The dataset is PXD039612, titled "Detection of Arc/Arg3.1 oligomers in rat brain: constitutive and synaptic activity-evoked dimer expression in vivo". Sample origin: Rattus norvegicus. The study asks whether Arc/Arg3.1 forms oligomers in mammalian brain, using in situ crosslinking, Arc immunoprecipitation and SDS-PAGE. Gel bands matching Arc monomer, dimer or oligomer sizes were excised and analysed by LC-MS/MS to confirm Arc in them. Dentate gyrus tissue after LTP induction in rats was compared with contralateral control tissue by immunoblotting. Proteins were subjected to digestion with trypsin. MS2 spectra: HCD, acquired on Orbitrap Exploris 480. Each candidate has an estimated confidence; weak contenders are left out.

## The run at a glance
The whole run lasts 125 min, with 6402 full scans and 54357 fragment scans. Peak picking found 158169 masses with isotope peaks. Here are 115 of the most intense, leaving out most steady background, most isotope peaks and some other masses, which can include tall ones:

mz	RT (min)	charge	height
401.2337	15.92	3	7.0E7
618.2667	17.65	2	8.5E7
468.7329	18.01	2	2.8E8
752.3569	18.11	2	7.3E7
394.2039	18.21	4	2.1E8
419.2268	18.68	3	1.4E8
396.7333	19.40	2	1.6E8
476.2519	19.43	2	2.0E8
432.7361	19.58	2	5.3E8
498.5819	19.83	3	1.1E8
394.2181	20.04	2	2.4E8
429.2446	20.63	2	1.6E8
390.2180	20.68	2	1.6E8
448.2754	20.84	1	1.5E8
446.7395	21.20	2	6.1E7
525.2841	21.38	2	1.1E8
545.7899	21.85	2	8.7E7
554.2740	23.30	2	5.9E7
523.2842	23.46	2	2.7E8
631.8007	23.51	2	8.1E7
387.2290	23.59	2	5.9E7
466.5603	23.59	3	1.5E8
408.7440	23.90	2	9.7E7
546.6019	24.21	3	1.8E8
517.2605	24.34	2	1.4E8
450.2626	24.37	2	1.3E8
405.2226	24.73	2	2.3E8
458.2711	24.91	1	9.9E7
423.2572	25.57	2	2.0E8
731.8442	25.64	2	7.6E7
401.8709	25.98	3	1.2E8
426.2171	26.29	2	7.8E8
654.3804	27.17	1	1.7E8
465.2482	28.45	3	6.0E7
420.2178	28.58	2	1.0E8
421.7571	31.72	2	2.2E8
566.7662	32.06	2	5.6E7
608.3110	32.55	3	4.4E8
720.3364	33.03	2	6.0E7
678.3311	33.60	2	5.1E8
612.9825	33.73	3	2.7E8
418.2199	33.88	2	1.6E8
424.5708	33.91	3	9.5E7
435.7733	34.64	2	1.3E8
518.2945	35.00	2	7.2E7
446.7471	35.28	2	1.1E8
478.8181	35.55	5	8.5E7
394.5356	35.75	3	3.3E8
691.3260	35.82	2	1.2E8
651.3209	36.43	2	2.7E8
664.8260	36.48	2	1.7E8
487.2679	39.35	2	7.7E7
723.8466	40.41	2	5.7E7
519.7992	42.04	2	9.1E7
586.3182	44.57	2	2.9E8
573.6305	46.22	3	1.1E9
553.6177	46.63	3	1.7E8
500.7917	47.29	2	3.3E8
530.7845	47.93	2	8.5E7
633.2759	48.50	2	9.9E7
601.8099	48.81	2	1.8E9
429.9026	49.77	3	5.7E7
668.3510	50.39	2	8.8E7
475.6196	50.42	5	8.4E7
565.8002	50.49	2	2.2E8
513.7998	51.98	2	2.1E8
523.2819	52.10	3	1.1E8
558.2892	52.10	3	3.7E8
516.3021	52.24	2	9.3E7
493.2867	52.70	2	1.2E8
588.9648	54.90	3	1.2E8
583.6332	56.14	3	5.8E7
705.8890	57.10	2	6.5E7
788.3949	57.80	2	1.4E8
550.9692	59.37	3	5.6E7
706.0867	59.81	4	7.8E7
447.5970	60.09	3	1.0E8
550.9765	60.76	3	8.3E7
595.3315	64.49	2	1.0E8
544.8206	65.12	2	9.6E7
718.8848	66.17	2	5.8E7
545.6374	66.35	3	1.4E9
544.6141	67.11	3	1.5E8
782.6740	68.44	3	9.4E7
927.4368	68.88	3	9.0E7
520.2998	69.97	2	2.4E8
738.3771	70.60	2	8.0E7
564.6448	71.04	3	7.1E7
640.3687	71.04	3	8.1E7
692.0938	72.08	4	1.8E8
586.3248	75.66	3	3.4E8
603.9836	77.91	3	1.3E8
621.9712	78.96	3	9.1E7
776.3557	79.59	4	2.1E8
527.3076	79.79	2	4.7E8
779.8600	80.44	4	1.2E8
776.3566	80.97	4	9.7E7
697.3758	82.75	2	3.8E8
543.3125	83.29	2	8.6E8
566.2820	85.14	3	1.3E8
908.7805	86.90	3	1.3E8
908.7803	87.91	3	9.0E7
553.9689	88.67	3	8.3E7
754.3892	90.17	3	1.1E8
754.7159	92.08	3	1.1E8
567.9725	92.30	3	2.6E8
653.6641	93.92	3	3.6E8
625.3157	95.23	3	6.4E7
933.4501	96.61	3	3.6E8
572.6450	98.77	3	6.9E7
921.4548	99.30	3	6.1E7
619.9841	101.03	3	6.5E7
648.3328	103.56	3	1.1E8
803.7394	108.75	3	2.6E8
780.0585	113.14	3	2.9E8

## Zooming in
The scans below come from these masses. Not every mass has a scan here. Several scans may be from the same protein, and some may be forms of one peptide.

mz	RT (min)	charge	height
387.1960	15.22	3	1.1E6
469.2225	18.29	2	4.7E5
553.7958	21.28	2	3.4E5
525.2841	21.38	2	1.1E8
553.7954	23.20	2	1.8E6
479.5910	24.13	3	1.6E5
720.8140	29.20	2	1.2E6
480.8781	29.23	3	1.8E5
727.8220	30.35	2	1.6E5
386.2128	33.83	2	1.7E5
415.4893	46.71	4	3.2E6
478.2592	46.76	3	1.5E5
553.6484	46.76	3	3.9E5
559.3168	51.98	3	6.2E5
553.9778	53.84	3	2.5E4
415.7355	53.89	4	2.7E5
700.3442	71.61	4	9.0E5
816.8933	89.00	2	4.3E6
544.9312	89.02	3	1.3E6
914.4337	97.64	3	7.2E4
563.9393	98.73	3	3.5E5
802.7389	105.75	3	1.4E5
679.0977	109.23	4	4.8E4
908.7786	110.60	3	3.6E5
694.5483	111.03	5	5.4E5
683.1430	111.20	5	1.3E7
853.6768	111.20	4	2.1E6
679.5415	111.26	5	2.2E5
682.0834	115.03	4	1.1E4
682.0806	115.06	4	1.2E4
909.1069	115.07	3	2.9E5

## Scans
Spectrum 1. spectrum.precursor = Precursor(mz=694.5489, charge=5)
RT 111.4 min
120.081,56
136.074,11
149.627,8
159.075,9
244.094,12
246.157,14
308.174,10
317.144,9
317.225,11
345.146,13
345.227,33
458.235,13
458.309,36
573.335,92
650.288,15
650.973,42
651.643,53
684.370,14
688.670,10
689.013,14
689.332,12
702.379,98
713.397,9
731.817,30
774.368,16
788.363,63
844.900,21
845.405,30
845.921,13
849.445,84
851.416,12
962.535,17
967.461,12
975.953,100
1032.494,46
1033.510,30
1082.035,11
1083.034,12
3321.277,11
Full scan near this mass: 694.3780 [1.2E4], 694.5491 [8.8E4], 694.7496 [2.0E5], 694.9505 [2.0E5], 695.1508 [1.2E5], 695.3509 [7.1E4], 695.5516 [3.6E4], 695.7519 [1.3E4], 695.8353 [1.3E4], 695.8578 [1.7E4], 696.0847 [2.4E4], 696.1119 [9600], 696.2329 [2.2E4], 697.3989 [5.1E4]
Assigned peaks: y2 +AR at 246.157, y3 +V at 345.227, y4 +I at 458.309, y5 +D at 573.335, y6 +E at 702.379, y7 +F at 849.445, y8 +L at 962.535, b2 +LH(+57.02) at 308.174, b11++ at 650.288, b12++ +Y at 731.817, b13++ +L at 788.363, b14++ +I at 844.900, b16++ +FD at 975.953, b16+++ at 650.973, b17++ +L at 1032.494, b17+++ at 688.670, b18++ +V at 1082.035, b20+++ +TG at 774.368, y6-H2O at 684.370, TG internal at 159.075, GGE internal at 244.094, Imm-F at 120.081, Imm-Y at 136.074, b14++ 13C at 845.405
Best hit: LH(+57.02)DSISEEGHHYLIFDLVTGGELFEDIVAR, probability 50% / (+57.02)-LHDSISEEGHHYLIFDLVTGGELFEDIVAR, probability 10%
The doubt is over which residue is modified.

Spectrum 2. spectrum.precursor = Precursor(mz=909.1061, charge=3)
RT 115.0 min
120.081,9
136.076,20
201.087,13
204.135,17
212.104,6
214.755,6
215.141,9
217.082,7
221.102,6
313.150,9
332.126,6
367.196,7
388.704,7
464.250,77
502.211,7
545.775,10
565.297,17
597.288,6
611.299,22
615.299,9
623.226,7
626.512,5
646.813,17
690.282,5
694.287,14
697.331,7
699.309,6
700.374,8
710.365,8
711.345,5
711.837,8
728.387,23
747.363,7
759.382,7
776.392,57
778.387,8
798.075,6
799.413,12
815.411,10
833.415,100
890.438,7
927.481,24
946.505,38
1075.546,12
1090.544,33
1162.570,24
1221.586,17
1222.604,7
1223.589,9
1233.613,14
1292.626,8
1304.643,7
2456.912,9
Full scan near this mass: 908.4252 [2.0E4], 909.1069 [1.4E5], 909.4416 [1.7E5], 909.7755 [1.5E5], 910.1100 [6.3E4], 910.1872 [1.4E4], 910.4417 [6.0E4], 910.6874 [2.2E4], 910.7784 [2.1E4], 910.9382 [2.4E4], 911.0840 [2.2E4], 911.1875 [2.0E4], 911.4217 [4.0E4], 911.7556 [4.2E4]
Assigned peaks: y2 +GK at 204.135, y3 +Y at 367.196, y4 +P at 464.250, y5 +T at 565.297, y7 +PN at 776.392, y7++ at 388.704, y8 +G at 833.415, y9 +L at 946.505, y10 +E at 1075.546, y11 +S at 1162.570, y12 +A at 1233.613, y13 +A at 1304.643, b5 at 502.211, b6 +L at 615.299, b7 +L at 728.387, b8 +A at 799.413, b9 +Q at 927.481, b10 +Y at 1090.544, b11 +M at 1221.586, b12 +A at 1292.626, y7-NH3 at 759.382, y8-H2O at 815.411, b6-H2O at 597.288, b7-H2O at 710.365, b7-NH3 at 711.345, AE internal at 201.087, PN internal at 212.104, TN(+0.98) internal at 217.082, PNT internal at 313.150, MAE internal at 332.126, Imm-Y at 136.076
Best hit: VTN(+0.98)GELLAQYMAEAASELGPNTPYGK, probability 90%

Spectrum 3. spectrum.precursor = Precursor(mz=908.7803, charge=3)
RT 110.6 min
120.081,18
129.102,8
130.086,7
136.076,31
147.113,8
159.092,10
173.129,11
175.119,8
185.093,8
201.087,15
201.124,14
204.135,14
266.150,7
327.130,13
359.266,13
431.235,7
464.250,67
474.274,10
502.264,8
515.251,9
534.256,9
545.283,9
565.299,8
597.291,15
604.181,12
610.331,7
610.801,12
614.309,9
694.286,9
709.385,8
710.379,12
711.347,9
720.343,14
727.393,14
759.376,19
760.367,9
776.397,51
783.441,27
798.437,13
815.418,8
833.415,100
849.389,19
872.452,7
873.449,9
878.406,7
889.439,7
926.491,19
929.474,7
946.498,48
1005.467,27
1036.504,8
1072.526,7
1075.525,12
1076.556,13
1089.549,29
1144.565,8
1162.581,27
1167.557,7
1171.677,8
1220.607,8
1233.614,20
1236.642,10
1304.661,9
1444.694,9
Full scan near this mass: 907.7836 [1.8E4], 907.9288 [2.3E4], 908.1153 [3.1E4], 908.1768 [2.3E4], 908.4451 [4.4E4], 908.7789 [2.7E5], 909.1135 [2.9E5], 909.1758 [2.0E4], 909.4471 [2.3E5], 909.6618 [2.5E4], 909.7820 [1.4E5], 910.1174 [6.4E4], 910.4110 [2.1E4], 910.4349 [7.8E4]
Relative to scan 2, the neutral mass is about 0.98 Da lighter. The peaks in common include that scan's y5, y7, y8, y9, y10, y11, y12 and y13. Shifted by that mass: that scan's b6 to 614.309, b7 to 727.393, b8 to 798.437, b9 to 926.491, b10 to 1089.549.
Assigned peaks: y1 +K at 147.113, y2 +G at 204.135, y4 +PY at 464.250, y5 +T at 565.299, y7 +PN at 776.397, y8 +G at 833.415, y9 +L at 946.498, y10 +E at 1075.525, y11 +S at 1162.581, y12 +A at 1233.614, y13 +A at 1304.661, b2 +VT at 201.124, b6 at 614.309, b7 +L at 727.393, b8 +A at 798.437, b9 +Q at 926.491, b10 +Y at 1089.549, b11 +M at 1220.607, y1-H2O at 129.102, y1-NH3 at 130.086, y7-NH3 at 759.376, y8-H2O at 815.418, y9-NH3 at 929.474, y11-H2O at 1144.565, b6-NH3 at 597.291, b7-H2O at 709.385, b7-NH3 at 710.379, b10-NH3 at 1072.526, a2 at 173.129, AE internal at 201.087, Imm-Y at 136.076
Best hit: VTNGELLAQYMAEAASELGPNTPYGK, probability 99%

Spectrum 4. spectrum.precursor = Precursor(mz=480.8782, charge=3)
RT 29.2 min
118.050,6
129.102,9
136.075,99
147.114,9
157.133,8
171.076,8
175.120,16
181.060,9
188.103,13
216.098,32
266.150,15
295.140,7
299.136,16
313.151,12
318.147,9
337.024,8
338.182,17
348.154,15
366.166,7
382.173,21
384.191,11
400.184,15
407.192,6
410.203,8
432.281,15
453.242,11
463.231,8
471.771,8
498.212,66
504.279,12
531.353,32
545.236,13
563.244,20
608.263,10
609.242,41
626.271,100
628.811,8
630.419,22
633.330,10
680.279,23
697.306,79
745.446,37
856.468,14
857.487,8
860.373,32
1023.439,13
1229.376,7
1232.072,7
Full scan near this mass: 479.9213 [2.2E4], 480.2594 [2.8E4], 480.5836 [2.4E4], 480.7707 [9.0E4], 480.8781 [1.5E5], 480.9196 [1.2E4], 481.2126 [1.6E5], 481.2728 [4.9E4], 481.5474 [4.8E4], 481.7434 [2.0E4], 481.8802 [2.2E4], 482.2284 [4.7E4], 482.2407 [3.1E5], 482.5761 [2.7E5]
Assigned peaks: y1 +R at 175.120, y2 +Y at 338.182, y3 +C(+57.02) at 498.212, y4 +Q at 626.271, y5 +A at 697.306, y6 +Y at 860.373, y7 +Y at 1023.439, b2 +SQ at 216.098, y4-H2O at 608.263, y4-NH3 at 609.242, y5-NH3 at 680.279, b3-H2O at 299.136, b4-H2O at 400.184, b5-H2O at 563.244, a2 at 188.103, TTY-H2O internal at 348.154, TTY internal at 366.166, Imm-Y at 136.075
Best hit: SQTTYYAQC(+57.02)YR, probability 99%

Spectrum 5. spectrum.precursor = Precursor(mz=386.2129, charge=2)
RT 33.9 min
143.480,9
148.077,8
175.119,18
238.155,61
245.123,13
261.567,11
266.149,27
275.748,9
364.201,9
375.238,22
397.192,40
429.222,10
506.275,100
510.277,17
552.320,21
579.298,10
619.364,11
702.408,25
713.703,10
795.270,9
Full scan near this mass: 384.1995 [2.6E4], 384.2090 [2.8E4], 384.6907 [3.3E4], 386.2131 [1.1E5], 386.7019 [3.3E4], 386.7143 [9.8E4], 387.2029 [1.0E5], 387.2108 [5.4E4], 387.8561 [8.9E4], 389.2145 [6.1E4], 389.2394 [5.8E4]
Assigned peaks: y1 +R at 175.119, y3 +TV at 375.238, y4 +M at 506.275, b3 +APP at 266.149, b4 +M at 397.192, b6-H2O at 579.298, a3 at 238.155
Best hit: APPMTVR, probability 60%

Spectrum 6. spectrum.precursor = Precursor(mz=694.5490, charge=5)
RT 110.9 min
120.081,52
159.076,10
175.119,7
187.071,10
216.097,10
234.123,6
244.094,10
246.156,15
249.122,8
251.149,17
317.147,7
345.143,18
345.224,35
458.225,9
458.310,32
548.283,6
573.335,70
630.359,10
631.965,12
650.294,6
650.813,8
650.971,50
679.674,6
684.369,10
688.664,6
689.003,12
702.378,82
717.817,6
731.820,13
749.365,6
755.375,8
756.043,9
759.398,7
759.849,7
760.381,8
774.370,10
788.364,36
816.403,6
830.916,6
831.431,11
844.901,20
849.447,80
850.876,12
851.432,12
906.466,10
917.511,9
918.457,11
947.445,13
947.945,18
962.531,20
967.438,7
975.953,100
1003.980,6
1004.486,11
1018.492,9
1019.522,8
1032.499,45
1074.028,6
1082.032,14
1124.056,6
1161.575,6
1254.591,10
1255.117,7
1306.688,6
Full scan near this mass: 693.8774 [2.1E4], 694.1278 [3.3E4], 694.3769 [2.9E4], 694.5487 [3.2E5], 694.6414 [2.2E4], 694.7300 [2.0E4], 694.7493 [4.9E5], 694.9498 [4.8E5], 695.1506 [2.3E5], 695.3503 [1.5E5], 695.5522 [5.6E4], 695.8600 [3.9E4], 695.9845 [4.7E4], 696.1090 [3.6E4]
Assigned peaks: y1 +R at 175.119, y2 +A at 246.156, y3 +V at 345.224, y4 +I at 458.310, y5 +D at 573.335, y6 +E at 702.378, y7 +F at 849.447, y8 +L at 962.531, b2 +LH at 251.149, b11++ at 650.294, b12++ +Y at 731.820, b13++ +L at 788.364, b14++ +I at 844.901, b16++ +FD at 975.953, b16+++ at 650.971, b17++ +L at 1032.499, b17+++ at 688.664, b18++ +V at 1082.032, b19+++ +T at 755.375, b20+++ +G at 774.370, b26+++ at 1004.486, y6-H2O at 684.369, y7-H2O at 831.431, b5-H2O at 548.283, TG internal at 159.076, EG internal at 187.071, TGG internal at 216.097, GGE internal at 244.094, TGGE internal at 345.143, Imm-F at 120.081, b17+++ 13C at 689.003
Best hit: LHDSISEEGH(+57.02)HYLIFDLVTGGELFEDIVAR, probability 25% / LHDSISEEGHH(+57.02)YLIFDLVTGGELFEDIVAR, probability 25% / LHDSISE(+57.02)EGHHYLIFDLVTGGELFEDIVAR, probability 10% / LHDSISEE(+57.02)GHHYLIFDLVTGGELFEDIVAR, probability 10%
The doubt is over which residue is modified.

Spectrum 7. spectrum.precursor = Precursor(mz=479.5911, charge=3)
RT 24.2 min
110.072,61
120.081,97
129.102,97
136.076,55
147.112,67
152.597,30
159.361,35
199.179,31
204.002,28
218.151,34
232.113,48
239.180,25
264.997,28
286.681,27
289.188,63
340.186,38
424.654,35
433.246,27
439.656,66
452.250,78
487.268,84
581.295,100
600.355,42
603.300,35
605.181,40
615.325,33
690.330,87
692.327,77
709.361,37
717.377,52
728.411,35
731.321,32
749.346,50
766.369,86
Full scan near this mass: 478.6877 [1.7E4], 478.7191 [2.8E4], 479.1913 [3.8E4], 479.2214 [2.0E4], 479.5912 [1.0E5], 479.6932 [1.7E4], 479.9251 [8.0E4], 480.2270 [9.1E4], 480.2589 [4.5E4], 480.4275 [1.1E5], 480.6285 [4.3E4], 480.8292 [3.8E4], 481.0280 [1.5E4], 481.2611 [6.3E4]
Assigned peaks: y1 +K at 147.112, y2 +A at 218.151, y3 +A at 289.188, y4 +Y at 452.250, y5 +E at 581.295, y6 +Q at 709.361, y7 +G at 766.369, b4 at 487.268, b5 +L at 600.355, b7 +AG at 728.411, y1-H2O at 129.102, y6-NH3 at 692.327, y7-NH3 at 749.346, a2 at 232.113, Imm-Y at 136.076
Best hit: C(+57.02)VKVLAGQEYAAK, probability 99%

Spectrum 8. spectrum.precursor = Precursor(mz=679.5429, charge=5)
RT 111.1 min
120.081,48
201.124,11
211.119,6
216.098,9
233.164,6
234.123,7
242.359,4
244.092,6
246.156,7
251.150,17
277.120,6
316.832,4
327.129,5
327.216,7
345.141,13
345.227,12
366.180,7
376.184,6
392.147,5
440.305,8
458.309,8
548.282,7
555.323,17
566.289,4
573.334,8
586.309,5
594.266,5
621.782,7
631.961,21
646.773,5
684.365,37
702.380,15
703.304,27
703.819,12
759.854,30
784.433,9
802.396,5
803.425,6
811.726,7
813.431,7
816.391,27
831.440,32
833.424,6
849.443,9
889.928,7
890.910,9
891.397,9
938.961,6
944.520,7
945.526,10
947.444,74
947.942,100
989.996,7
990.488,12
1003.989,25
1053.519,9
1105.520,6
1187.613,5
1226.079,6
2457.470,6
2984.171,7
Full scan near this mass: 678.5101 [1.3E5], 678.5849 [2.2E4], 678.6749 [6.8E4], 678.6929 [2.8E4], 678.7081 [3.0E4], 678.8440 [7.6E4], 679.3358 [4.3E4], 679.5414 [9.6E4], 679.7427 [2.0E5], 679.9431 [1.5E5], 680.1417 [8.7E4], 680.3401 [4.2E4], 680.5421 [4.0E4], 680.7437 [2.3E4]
Assigned peaks: no assignments
Best hit: none found

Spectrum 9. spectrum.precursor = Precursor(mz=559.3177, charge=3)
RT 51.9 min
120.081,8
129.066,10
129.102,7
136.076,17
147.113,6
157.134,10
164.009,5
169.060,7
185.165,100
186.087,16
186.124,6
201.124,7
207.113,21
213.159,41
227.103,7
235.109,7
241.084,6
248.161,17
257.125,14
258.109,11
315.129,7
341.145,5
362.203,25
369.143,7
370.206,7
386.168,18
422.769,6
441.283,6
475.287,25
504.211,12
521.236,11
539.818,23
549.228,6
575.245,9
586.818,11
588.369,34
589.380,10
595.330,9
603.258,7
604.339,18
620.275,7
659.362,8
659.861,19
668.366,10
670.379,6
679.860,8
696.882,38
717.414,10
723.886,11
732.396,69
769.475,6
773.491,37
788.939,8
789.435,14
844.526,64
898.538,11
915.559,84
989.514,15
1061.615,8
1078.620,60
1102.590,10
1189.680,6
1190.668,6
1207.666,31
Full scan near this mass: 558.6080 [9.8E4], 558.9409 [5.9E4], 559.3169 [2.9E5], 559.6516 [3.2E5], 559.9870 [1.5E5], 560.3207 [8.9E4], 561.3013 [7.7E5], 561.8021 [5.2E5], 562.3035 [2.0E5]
Assigned peaks: y1 +K at 147.113, y2 +T at 248.161, y3 +N at 362.203, y4 +I at 475.287, y5 +I at 588.369, y6 +K(+57.02) at 773.491, y7 +A at 844.526, y7++ at 422.769, y8 +A at 915.559, y9 +Y at 1078.620, y9++ at 539.818, y10 +E at 1207.666, y10++ at 604.339, y11++ +Q at 668.366, y12++ +G at 696.882, y13++ +A at 732.396, y14++ +L at 788.939, b2 +VL at 213.159, y1-H2O at 129.102, y8-NH3 at 898.538, y10-H2O++ at 595.330, y11-H2O++ at 659.362, y11-NH3++ at 659.861, y13-NH3++ at 723.886, a2 at 185.165, AG internal at 129.066, GQ internal at 186.087, YA-CO internal at 207.113, YA internal at 235.109, AGQ internal at 257.125, QE internal at 258.109, GQE internal at 315.129, LAGQ internal at 370.206, AGQE internal at 386.168, AAK(+57.02)I internal at 441.283, Imm-Y at 136.076, y14++ 13C at 789.435
Best hit: VLAGQEYAAK(+57.02)IINTK, probability 90%

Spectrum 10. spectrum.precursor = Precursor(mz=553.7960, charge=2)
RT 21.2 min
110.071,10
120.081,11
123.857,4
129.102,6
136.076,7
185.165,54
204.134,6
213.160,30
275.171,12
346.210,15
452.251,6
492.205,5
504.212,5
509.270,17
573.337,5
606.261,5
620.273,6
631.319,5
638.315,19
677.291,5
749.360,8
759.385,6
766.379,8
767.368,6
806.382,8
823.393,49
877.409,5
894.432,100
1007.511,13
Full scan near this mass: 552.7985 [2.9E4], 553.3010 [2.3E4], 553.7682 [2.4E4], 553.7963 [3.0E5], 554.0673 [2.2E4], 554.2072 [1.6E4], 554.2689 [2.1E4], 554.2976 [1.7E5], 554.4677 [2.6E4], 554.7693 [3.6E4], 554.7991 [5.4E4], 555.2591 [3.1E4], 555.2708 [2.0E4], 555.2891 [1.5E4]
Assigned peaks: no assignments
Best hit: no peptide assigned

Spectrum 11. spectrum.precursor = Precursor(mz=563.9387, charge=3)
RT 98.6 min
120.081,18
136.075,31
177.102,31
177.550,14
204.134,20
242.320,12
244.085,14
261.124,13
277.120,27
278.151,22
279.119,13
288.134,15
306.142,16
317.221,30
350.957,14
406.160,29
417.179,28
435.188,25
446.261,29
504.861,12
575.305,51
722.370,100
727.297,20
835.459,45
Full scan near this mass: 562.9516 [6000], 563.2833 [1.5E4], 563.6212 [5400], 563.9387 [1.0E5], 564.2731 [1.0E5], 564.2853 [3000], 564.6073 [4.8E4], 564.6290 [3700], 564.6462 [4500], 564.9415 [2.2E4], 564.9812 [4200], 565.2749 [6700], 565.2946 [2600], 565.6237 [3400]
Assigned peaks: y2 +GK at 204.134, y3 +L at 317.221, y4 +E at 446.261, y5 +E at 575.305, y6 +F at 722.370, y7 +L at 835.459, b2 +(+57.02)-FT at 306.142, b3 +E at 435.188, b5 +EY at 727.297, b2-H2O at 288.134, b3-H2O at 417.179, a1 at 177.102, a2 at 278.151, FE internal at 277.120, FEE internal at 406.160, Imm-F at 120.081, Imm-Y at 136.075
Best hit: (+57.02)-FTEEYQLFEELGK, probability 70%

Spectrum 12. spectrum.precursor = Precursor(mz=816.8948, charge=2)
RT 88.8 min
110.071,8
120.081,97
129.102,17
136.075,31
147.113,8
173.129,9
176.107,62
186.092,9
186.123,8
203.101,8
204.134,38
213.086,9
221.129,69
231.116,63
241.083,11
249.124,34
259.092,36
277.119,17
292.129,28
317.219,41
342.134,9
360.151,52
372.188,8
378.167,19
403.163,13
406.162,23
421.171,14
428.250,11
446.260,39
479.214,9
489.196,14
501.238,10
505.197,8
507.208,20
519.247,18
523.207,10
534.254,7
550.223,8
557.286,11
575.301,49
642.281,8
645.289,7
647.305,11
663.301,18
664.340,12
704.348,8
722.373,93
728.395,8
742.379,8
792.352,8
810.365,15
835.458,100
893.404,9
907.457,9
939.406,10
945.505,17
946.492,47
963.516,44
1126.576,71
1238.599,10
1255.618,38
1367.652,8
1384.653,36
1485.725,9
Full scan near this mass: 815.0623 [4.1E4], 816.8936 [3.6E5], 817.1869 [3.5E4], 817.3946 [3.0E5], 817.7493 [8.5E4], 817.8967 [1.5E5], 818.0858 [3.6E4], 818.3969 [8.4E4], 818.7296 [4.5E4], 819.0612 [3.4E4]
Assigned peaks: y1 +K at 147.113, y2 +G at 204.134, y3 +L at 317.219, y4 +E at 446.260, y5 +E at 575.301, y6 +F at 722.373, y7 +L at 835.458, y8 +Q at 963.516, y9 +Y at 1126.576, y10 +E at 1255.618, y11 +E at 1384.653, y12 +T at 1485.725, b2 +FT at 249.124, b3 +E at 378.167, b4 +E at 507.208, y1-H2O at 129.102, y2-H2O at 186.123, y4-H2O at 428.250, y5-H2O at 557.286, y8-H2O at 945.505, y8-NH3 at 946.492, y10-NH3 at 1238.599, y11-NH3 at 1367.652, b2-H2O at 231.116, b3-H2O at 360.151, b4-H2O at 489.196, b7-H2O at 893.404, a2 at 221.129, a4 at 479.214, EE-H2O internal at 241.083, EE internal at 259.092, FE internal at 277.119, YQ internal at 292.129, EYQ-H2O internal at 403.163, FEE internal at 406.162, EYQ internal at 421.171, LFEE internal at 519.247, TEEY internal at 523.207, EYQL internal at 534.254, Imm-F at 120.081, Imm-Y at 136.075
Best hit: FTEEYQLFEELGK, probability 99%

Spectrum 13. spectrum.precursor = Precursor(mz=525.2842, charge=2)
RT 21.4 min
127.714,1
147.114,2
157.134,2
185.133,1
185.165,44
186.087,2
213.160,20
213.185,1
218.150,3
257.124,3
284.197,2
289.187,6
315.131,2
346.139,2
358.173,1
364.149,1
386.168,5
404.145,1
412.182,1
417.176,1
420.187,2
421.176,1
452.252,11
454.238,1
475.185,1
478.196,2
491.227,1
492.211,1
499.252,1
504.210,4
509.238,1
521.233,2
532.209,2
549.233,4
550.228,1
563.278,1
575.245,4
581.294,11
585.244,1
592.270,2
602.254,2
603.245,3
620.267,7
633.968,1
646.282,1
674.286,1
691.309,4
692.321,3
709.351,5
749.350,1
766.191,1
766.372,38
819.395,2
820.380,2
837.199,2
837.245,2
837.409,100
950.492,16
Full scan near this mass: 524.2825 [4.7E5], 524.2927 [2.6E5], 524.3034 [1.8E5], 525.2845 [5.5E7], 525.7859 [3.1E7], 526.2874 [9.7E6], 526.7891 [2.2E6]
Compared with scan 7, this peptide measures about 387.20 Da lighter. Recurring here: scan 7's y1, y2, y3, y4, y5, y6 and y7. Shifted by that mass: that scan's b5 to 213.160 (b2 here).
Assigned peaks: y1 +K at 147.114, y2 +A at 218.150, y3 +A at 289.187, y4 +Y at 452.252, y5 +E at 581.294, y6 +Q at 709.351, y7 +G at 766.372, y8 +A at 837.409, y9 +L at 950.492, b2 +VL at 213.160, b3 +A at 284.197, y5-H2O at 563.278, y6-NH3 at 692.321, y7-NH3 at 749.350, y8-H2O at 819.395, y8-NH3 at 820.380, a2 at 185.165, GQ internal at 186.087, AGQ internal at 257.124, GQE internal at 315.131, EYA-H2O internal at 346.139, EYA internal at 364.149, AGQE internal at 386.168, GQEY internal at 478.196, QEYA internal at 492.211
Best hit: VLAGQEYAAK, probability 99%

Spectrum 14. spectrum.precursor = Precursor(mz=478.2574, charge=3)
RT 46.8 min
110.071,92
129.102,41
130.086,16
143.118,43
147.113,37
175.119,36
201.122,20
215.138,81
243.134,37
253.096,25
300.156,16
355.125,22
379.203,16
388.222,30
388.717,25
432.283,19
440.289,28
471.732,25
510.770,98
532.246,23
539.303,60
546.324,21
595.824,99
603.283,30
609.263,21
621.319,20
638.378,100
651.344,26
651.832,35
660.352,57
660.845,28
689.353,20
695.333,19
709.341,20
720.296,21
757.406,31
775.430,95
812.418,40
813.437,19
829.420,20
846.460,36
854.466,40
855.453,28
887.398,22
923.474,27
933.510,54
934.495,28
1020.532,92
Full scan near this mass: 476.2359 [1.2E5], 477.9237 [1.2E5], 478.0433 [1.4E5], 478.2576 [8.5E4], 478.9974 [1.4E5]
Assigned peaks: y1 +R at 175.119, y4 +NHL at 539.303, y5 +V at 638.378, y6 +H at 775.430, y6++ at 388.222, y7 +A at 846.460, y8 +S at 933.510, y9 +S at 1020.532, y9++ at 510.770, y11++ +GI at 595.824, y12++ +E at 660.352, b2 +LE at 243.134, b3 +G at 300.156, y12-H2O++ at 651.344, y12-NH3++ at 651.832, b12-NH3++ at 621.319, a2 at 215.138, IS internal at 201.122, Imm-H at 110.071
Best hit: LEGISSAHVNHLR, probability 90%

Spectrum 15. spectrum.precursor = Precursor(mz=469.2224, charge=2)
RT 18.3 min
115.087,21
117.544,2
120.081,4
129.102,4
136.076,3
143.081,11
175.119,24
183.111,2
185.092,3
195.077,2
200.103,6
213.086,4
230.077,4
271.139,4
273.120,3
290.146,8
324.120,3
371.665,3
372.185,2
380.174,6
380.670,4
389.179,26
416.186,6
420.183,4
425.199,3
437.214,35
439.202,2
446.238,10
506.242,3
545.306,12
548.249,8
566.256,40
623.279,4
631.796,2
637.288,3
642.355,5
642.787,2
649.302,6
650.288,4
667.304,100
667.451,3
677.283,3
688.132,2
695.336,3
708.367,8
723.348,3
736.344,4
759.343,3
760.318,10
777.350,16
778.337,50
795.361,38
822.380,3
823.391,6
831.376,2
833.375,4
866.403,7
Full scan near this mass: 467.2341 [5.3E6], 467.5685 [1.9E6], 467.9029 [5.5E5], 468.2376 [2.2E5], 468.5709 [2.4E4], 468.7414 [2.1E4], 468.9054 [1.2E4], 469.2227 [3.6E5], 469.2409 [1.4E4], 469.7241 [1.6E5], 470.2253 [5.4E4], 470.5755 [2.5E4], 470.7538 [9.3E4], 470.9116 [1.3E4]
Assigned peaks: y1 +R at 175.119, y2 +D at 290.146, y3 +F at 437.214, y4 +E at 566.256, y5 +T at 667.304, y6 +Q at 795.361, y7 +A at 866.403, b2 +AA at 143.081, b3 +Q at 271.139, b4 +T at 372.185, y2-NH3 at 273.120, y3-NH3 at 420.183, y4-H2O at 548.249, y6-H2O at 777.350, y6-NH3 at 778.337, y6-H2O++ at 389.179, a2 at 115.087, AQ internal at 200.103, Imm-F at 120.081
Best hit: AAQTEFDR, probability 99%

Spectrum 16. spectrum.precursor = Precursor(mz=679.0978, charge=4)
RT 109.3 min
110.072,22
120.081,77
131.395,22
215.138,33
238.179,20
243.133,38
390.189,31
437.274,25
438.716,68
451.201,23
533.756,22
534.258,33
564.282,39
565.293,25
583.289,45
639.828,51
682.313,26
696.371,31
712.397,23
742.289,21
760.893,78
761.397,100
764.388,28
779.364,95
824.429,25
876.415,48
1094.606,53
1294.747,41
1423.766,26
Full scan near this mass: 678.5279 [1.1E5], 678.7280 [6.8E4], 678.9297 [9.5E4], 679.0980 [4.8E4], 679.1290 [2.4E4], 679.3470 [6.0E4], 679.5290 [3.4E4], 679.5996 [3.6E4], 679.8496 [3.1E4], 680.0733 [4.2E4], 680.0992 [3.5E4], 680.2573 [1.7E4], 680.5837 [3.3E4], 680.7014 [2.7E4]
Assigned peaks: y6 at 682.313, y7 +P at 779.364, y7++ at 390.189, y8 +P at 876.415, y8++ at 438.716, y15++ at 824.429, b4++ at 243.133, b9++ at 533.756, b10++ +V at 583.289, b11++ +L at 639.828, b12++ +I at 696.371, b13++ +E at 760.893, Imm-H at 110.072, Imm-F at 120.081, b13++ 13C at 761.397
Best hit: YAHLSDELHVLIEVFAPPGEAYSR, probability 90%

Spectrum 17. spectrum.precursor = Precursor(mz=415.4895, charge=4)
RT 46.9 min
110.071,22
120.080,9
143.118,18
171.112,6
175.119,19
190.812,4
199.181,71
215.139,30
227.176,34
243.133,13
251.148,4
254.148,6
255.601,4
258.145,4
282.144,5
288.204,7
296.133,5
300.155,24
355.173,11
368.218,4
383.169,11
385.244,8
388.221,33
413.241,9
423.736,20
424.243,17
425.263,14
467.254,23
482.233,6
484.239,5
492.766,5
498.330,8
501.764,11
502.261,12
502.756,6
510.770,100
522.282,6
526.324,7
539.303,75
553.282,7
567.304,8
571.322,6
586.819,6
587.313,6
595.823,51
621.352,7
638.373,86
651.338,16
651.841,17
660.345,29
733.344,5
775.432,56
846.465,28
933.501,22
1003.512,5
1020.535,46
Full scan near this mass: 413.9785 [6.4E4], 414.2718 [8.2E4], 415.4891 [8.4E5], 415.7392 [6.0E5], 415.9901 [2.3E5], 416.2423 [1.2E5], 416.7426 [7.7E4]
Relative to scan 14, this peptide measures about 226.18 Da heavier. The peaks in common include that scan's y6, y6++, y7, y8, y9, y9++, y11++ and y12++. Shifted by that mass: scan 14's b3 to 526.324 (b5 here).
Assigned peaks: y1 +R at 175.119, y2 +L at 288.204, y3 +H at 425.263, y4 +N at 539.303, y5 +V at 638.373, y6 +H at 775.432, y6++ at 388.221, y7 +A at 846.465, y7++ at 423.736, y8 +S at 933.501, y8++ at 467.254, y9 +S at 1020.535, y9++ at 510.770, y11++ +GI at 595.823, y12++ +E at 660.345, b2 +LL at 227.176, b5 +LEG at 526.324, y4-NH3 at 522.282, y5-NH3 at 621.352, y9-NH3 at 1003.512, y9-H2O++ at 501.764, y9-NH3++ at 502.261, y11-H2O++ at 586.819, y11-NH3++ at 587.313, y12-H2O++ at 651.338, a2 at 199.181, a5 at 498.330, GI-CO internal at 143.118, GI internal at 171.112, LE-CO internal at 215.139, LE internal at 243.133, GIS internal at 258.145, LEG-H2O internal at 282.144, SAH internal at 296.133, LEG internal at 300.155, SSAH internal at 383.169, LLEG internal at 413.241, Imm-H at 110.071, y12-H2O++ 13C at 651.841
Best hit: LLLEGISSAHVNHLR, probability 99%

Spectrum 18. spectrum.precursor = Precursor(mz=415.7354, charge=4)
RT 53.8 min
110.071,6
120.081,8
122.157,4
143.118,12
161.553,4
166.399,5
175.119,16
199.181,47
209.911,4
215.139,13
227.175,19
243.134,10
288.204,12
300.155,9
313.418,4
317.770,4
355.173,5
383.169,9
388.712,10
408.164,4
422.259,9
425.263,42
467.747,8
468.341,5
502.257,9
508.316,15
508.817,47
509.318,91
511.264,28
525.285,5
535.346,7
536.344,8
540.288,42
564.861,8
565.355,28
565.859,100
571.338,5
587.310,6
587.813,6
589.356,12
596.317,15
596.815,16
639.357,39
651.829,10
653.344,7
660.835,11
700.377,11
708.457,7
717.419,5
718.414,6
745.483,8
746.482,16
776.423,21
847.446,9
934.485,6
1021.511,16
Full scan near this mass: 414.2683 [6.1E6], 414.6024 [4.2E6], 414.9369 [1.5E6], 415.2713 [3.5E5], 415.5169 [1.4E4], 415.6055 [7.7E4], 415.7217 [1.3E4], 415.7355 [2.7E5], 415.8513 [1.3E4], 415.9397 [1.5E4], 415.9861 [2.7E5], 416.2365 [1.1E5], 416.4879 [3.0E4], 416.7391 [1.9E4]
Against scan 17, the neutral mass is about 0.98 Da heavier. Recurring here: that scan's b2, y1, y2 and y3. Shifted by that mass, divided by the ion's charge: scan 17's y4 to 540.288, y5 to 639.357, y6 to 776.423, y6++ to 388.712, y7 to 847.446.
Assigned peaks: y1 +R at 175.119, y2 +L at 288.204, y3 +H at 425.263, y4 +N(+0.98) at 540.288, y5 +V at 639.357, y6 +H at 776.423, y6++ at 388.712, y7 +A at 847.446, y8 +S at 934.485, y8++ at 467.747, y9 +S at 1021.511, y9++ at 511.264, y11++ +GI at 596.317, y12++ +E at 660.835, b2 +LL at 227.175, y9-H2O++ at 502.257, y11-H2O++ at 587.310, y12-H2O++ at 651.829, b5-H2O at 508.316, a2 at 199.181, LE-CO internal at 215.139, LE internal at 243.134, LEG internal at 300.155, SSAH internal at 383.169, Imm-H at 110.071, y11-H2O++ 13C at 587.813, y11++ 13C at 596.815
Best hit: LLLEGISSAHVN(+0.98)HLR, probability 99%

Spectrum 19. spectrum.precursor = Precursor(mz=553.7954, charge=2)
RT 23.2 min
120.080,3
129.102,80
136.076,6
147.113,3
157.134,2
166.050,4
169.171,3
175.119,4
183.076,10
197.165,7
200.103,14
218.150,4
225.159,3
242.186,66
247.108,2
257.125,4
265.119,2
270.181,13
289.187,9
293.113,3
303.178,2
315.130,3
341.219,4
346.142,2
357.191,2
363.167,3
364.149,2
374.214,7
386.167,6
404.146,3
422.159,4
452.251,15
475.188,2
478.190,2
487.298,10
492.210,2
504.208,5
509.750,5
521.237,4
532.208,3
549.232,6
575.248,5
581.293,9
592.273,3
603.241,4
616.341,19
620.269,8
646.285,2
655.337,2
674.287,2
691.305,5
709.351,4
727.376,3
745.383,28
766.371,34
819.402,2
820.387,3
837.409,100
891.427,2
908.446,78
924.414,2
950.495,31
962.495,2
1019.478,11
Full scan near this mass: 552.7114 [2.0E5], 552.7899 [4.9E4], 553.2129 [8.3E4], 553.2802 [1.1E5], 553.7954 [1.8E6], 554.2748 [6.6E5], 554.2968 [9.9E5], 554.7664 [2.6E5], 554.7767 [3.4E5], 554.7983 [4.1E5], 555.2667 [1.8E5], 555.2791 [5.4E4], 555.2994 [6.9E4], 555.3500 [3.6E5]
Compared with scan 13, the neutral mass is about 57.02 Da heavier. The peaks in common include scan 13's y2, y3, y4, y5, y6, y7, y8 and y9. Shifted by that mass: scan 13's b2 to 270.181, b3 to 341.219.
Assigned peaks: y1 +K at 147.113, y2 +A at 218.150, y3 +A at 289.187, y4 +Y at 452.251, y5 +E at 581.293, y6 +Q at 709.351, y7 +G at 766.371, y8 +A at 837.409, y9 +L at 950.495, b2 +(+57.02)-VL at 270.181, b3 +A at 341.219, b6 +GQE at 655.337, y8-H2O at 819.402, y8-NH3 at 820.387, a1 at 129.102, a2 at 242.186, AGQ internal at 257.125, EY-CO internal at 265.119, EY internal at 293.113, GQE internal at 315.130, EYA-H2O internal at 346.142, EYA internal at 364.149, AGQE internal at 386.167, GQEY internal at 478.190, QEYA internal at 492.210, Imm-Y at 136.076
Best hit: (+57.02)-VLAGQEYAAK, probability 80%

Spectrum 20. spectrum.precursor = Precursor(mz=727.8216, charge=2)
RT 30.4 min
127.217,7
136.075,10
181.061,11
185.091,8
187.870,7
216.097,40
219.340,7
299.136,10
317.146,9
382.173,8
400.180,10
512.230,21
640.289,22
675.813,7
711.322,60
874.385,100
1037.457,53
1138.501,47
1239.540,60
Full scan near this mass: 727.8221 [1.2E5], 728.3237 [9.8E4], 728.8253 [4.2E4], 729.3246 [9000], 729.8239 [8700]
Compared with scan 4, the neutral mass is about 14.02 Da heavier. Shared peaks include that scan's b2. Moved by the same mass: that scan's y3 to 512.230, y4 to 640.289, y5 to 711.322, y6 to 874.385, y7 to 1037.457.
Assigned peaks: y3 +C(+57.02)YR(+14.02) at 512.230, y4 +Q at 640.289, y5 +A at 711.322, y6 +Y at 874.385, y7 +Y at 1037.457, y8 +T at 1138.501, y9 +T at 1239.540, b2 +SQ at 216.097, b3 +T at 317.146, b3-H2O at 299.136, b4-H2O at 400.180, Imm-Y at 136.075
Best hit: SQTTYYAQC(+57.02)YR(+14.02), probability 90%

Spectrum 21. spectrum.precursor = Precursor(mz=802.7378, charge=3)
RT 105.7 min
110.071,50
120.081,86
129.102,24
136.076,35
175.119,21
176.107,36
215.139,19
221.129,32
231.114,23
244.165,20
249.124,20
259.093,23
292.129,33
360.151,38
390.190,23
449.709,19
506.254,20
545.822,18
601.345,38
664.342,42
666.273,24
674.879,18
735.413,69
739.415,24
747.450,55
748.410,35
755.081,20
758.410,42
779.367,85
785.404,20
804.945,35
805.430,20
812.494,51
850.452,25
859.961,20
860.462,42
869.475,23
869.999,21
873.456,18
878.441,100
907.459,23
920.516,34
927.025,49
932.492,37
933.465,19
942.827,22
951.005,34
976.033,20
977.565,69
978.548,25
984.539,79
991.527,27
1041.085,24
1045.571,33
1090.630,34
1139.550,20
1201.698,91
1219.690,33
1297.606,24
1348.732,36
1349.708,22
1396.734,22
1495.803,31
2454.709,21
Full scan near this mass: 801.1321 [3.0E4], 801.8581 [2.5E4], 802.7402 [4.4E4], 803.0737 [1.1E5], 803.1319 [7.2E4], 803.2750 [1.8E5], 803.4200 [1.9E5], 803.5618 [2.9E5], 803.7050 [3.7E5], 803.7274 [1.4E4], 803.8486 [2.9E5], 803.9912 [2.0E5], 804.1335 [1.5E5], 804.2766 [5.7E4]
Against scan 12, the neutral mass is about 773.42 Da heavier. Shared peaks include that scan's b2. Moved by the same mass: scan 12's y1 to 920.516 (y8 here), y2 to 977.565 (y9 here), y3 to 1090.630 (y10 here), y4 to 1219.690 (y11 here), y5 to 1348.732 (y12 here).
Assigned peaks: y1 +R at 175.119, y7 at 735.413, y8 +K(+57.02) at 920.516, y9 +G at 977.565, y10 +L at 1090.630, y10++ at 545.822, y11 +E at 1219.690, y12 +E at 1348.732, y13 +F at 1495.803, y13++ at 748.410, y14++ +L at 804.945, b2 +FT at 249.124, y11-H2O++ at 601.345, y15-H2O++ at 859.961, y15-NH3++ at 860.462, b2-H2O at 231.114, b3-H2O at 360.151, a2 at 221.129, Imm-F at 120.081, Imm-Y at 136.076
Best hit: FTEEYQLFEELGK(+57.02)GAFSVVR, probability 70%

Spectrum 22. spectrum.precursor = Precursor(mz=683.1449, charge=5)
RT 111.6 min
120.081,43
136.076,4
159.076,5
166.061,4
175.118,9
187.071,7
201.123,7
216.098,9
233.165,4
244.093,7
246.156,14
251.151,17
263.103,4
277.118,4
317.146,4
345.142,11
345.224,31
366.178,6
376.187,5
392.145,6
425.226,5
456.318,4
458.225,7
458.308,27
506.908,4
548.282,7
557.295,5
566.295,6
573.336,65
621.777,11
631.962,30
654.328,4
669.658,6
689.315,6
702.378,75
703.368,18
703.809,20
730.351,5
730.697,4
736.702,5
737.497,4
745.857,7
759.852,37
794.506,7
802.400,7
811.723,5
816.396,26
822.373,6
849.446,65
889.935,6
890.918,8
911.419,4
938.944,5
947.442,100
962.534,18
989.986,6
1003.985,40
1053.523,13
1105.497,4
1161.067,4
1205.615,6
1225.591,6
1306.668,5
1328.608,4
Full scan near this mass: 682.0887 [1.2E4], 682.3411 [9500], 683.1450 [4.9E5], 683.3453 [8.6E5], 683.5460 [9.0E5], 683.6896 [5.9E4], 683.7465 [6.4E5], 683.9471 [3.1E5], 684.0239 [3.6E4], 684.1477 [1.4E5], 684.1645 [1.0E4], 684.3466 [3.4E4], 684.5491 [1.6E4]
Assigned peaks: y1 +R at 175.118, y2 +A at 246.156, y3 +V at 345.224, y4 +I at 458.308, y5 +D at 573.336, y6 +E at 702.378, y7 +F at 849.446, y7++ at 425.226, y8 +L at 962.534, y11 +GGE at 1205.615, y12 +T at 1306.668, y13++ +V at 703.368, b2 +LH at 251.151, b3 +D at 366.178, b5 +SI at 566.295, b8 +SEE at 911.419, b10 +GH at 1105.497, b11++ +H at 621.777, b13++ +YL at 759.852, b13+++ at 506.908, b14++ +I at 816.396, b15++ +F at 889.935, b16++ +D at 947.442, b16+++ at 631.962, b17++ +L at 1003.985, b17+++ at 669.658, b18++ +V at 1053.523, b21++ +TGG at 1161.067, b22++ +E at 1225.591, b5-H2O at 548.282, TG internal at 159.076, EG internal at 187.071, SI internal at 201.123, TGG internal at 216.098, GGE internal at 244.093, FD internal at 263.103, FE internal at 277.118, TGGE internal at 345.142, IFD internal at 376.187, FED internal at 392.145, Imm-F at 120.081, Imm-Y at 136.076
Best hit: LHDSISEEGHHYLIFDLVTGGELFEDIVAR, probability 99%

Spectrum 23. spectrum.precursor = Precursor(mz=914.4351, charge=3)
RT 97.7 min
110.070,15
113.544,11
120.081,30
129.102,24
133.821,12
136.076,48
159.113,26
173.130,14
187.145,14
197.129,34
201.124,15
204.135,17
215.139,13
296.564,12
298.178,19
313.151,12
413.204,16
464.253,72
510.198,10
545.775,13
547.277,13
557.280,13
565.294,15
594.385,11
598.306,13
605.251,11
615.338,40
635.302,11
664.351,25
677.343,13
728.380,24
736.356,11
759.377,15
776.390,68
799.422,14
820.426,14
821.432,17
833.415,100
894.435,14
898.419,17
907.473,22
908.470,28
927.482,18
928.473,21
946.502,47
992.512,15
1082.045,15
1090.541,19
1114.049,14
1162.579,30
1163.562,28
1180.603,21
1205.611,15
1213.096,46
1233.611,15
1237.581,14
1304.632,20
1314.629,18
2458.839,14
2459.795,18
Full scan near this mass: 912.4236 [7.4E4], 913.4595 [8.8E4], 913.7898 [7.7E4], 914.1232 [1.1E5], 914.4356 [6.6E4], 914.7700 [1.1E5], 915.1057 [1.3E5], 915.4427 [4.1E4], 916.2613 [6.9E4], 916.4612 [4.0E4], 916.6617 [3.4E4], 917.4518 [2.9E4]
Relative to scan 2, the neutral mass is about 15.99 Da heavier. Shared peaks include that scan's y2, y4, y5, y7, y8, y9, y11 and y12. Shifted by that mass: that scan's b11 to 1237.581.
Assigned peaks: y2 +GK at 204.135, y4 +PY at 464.253, y5 +T at 565.294, y7 +PN at 776.390, y8 +G at 833.415, y9 +L at 946.502, y11 +SE at 1162.579, y12 +A at 1233.611, b2 +VT at 201.124, b7 at 728.380, b8 +A at 799.422, b9 +Q at 927.482, b10 +Y at 1090.541, b11 +M(+15.99) at 1237.581, y1-H2O at 129.102, y7-NH3 at 759.377, a2 at 173.130, PNT internal at 313.151, Imm-Y at 136.076
Best hit: VTN(+0.98)GELLAQYM(+15.99)AEAASELGPNTPYGK, probability 90%

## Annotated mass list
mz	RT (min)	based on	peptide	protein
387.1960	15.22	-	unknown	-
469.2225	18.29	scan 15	AAQTEFDR	Sh3glb2
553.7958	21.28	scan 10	unknown	-
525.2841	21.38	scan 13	VLAGQEYAAK	Camk2a
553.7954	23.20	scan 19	(+57.02)-VLAGQEYAAK (uncertain)	Camk2a, if the peptide is right
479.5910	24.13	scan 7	C(+57.02)VKVLAGQEYAAK	Camk2a
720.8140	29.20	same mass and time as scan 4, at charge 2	SQTTYYAQC(+57.02)YR	Sh3glb2
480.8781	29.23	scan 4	SQTTYYAQC(+57.02)YR	Sh3glb2
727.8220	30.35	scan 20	SQTTYYAQC(+57.02)YR(+14.02)	Sh3glb2
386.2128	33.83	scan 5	APPMTVR (uncertain)	Tbc1d22b, if the peptide is right
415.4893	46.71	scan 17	LLLEGISSAHVNHLR	Sh3glb2
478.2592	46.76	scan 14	LEGISSAHVNHLR	Sh3glb2
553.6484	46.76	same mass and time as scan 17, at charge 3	LLLEGISSAHVNHLR	Sh3glb2
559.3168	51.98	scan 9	VLAGQEYAAK(+57.02)IINTK	Camk2a
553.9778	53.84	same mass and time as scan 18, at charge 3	LLLEGISSAHVN(+0.98)HLR	Sh3glb2
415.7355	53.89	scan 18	LLLEGISSAHVN(+0.98)HLR	Sh3glb2
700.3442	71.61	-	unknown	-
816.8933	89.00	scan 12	FTEEYQLFEELGK	Camk2a
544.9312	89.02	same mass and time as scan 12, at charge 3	FTEEYQLFEELGK	Camk2a
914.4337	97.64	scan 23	VTN(+0.98)GELLAQYM(+15.99)AEAASELGPNTPYGK	Sh3glb2
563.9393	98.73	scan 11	(+57.02)-FTEEYQLFEELGK (uncertain)	Camk2a, if the peptide is right
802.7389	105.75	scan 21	FTEEYQLFEELGK(+57.02)GAFSVVR (uncertain)	Camk2a, if the peptide is right
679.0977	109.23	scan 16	YAHLSDELHVLIEVFAPPGEAYSR	Khdrbs2
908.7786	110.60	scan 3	VTNGELLAQYMAEAASELGPNTPYGK	Sh3glb2
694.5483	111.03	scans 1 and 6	LH(+57.02)DSISEEGHHYLIFDLVTGGELFEDIVAR (only a guess)	Camk2a, if the peptide is right
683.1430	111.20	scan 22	LHDSISEEGHHYLIFDLVTGGELFEDIVAR	Camk2a
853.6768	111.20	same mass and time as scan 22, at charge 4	LHDSISEEGHHYLIFDLVTGGELFEDIVAR	Camk2a
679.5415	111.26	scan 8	unknown	-
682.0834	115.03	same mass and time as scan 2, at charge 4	VTN(+0.98)GELLAQYMAEAASELGPNTPYGK	Sh3glb2
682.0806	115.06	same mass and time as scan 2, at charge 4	VTN(+0.98)GELLAQYMAEAASELGPNTPYGK	Sh3glb2
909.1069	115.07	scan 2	VTN(+0.98)GELLAQYMAEAASELGPNTPYGK	Sh3glb2

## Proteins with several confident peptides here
- Scans 2, 3, 4, 14, 15, 17, 18, 20 and 23: 5 peptides of Endophilin-B2 (Sh3glb2, Q5PPJ9). These scans cover residues 88-113, 227-234, 241-255 and 263-273 of its 404 residues.
- Scans 7, 9, 12, 13 and 22: 5 peptides of Calcium/calmodulin-dependent protein kinase type II subunit alpha (Camk2a, P11275). These scans cover residues 9-21, 30-47 and 75-104 of its 478 residues. Scans 1, 6, 11, 19 and 21 may belong here too.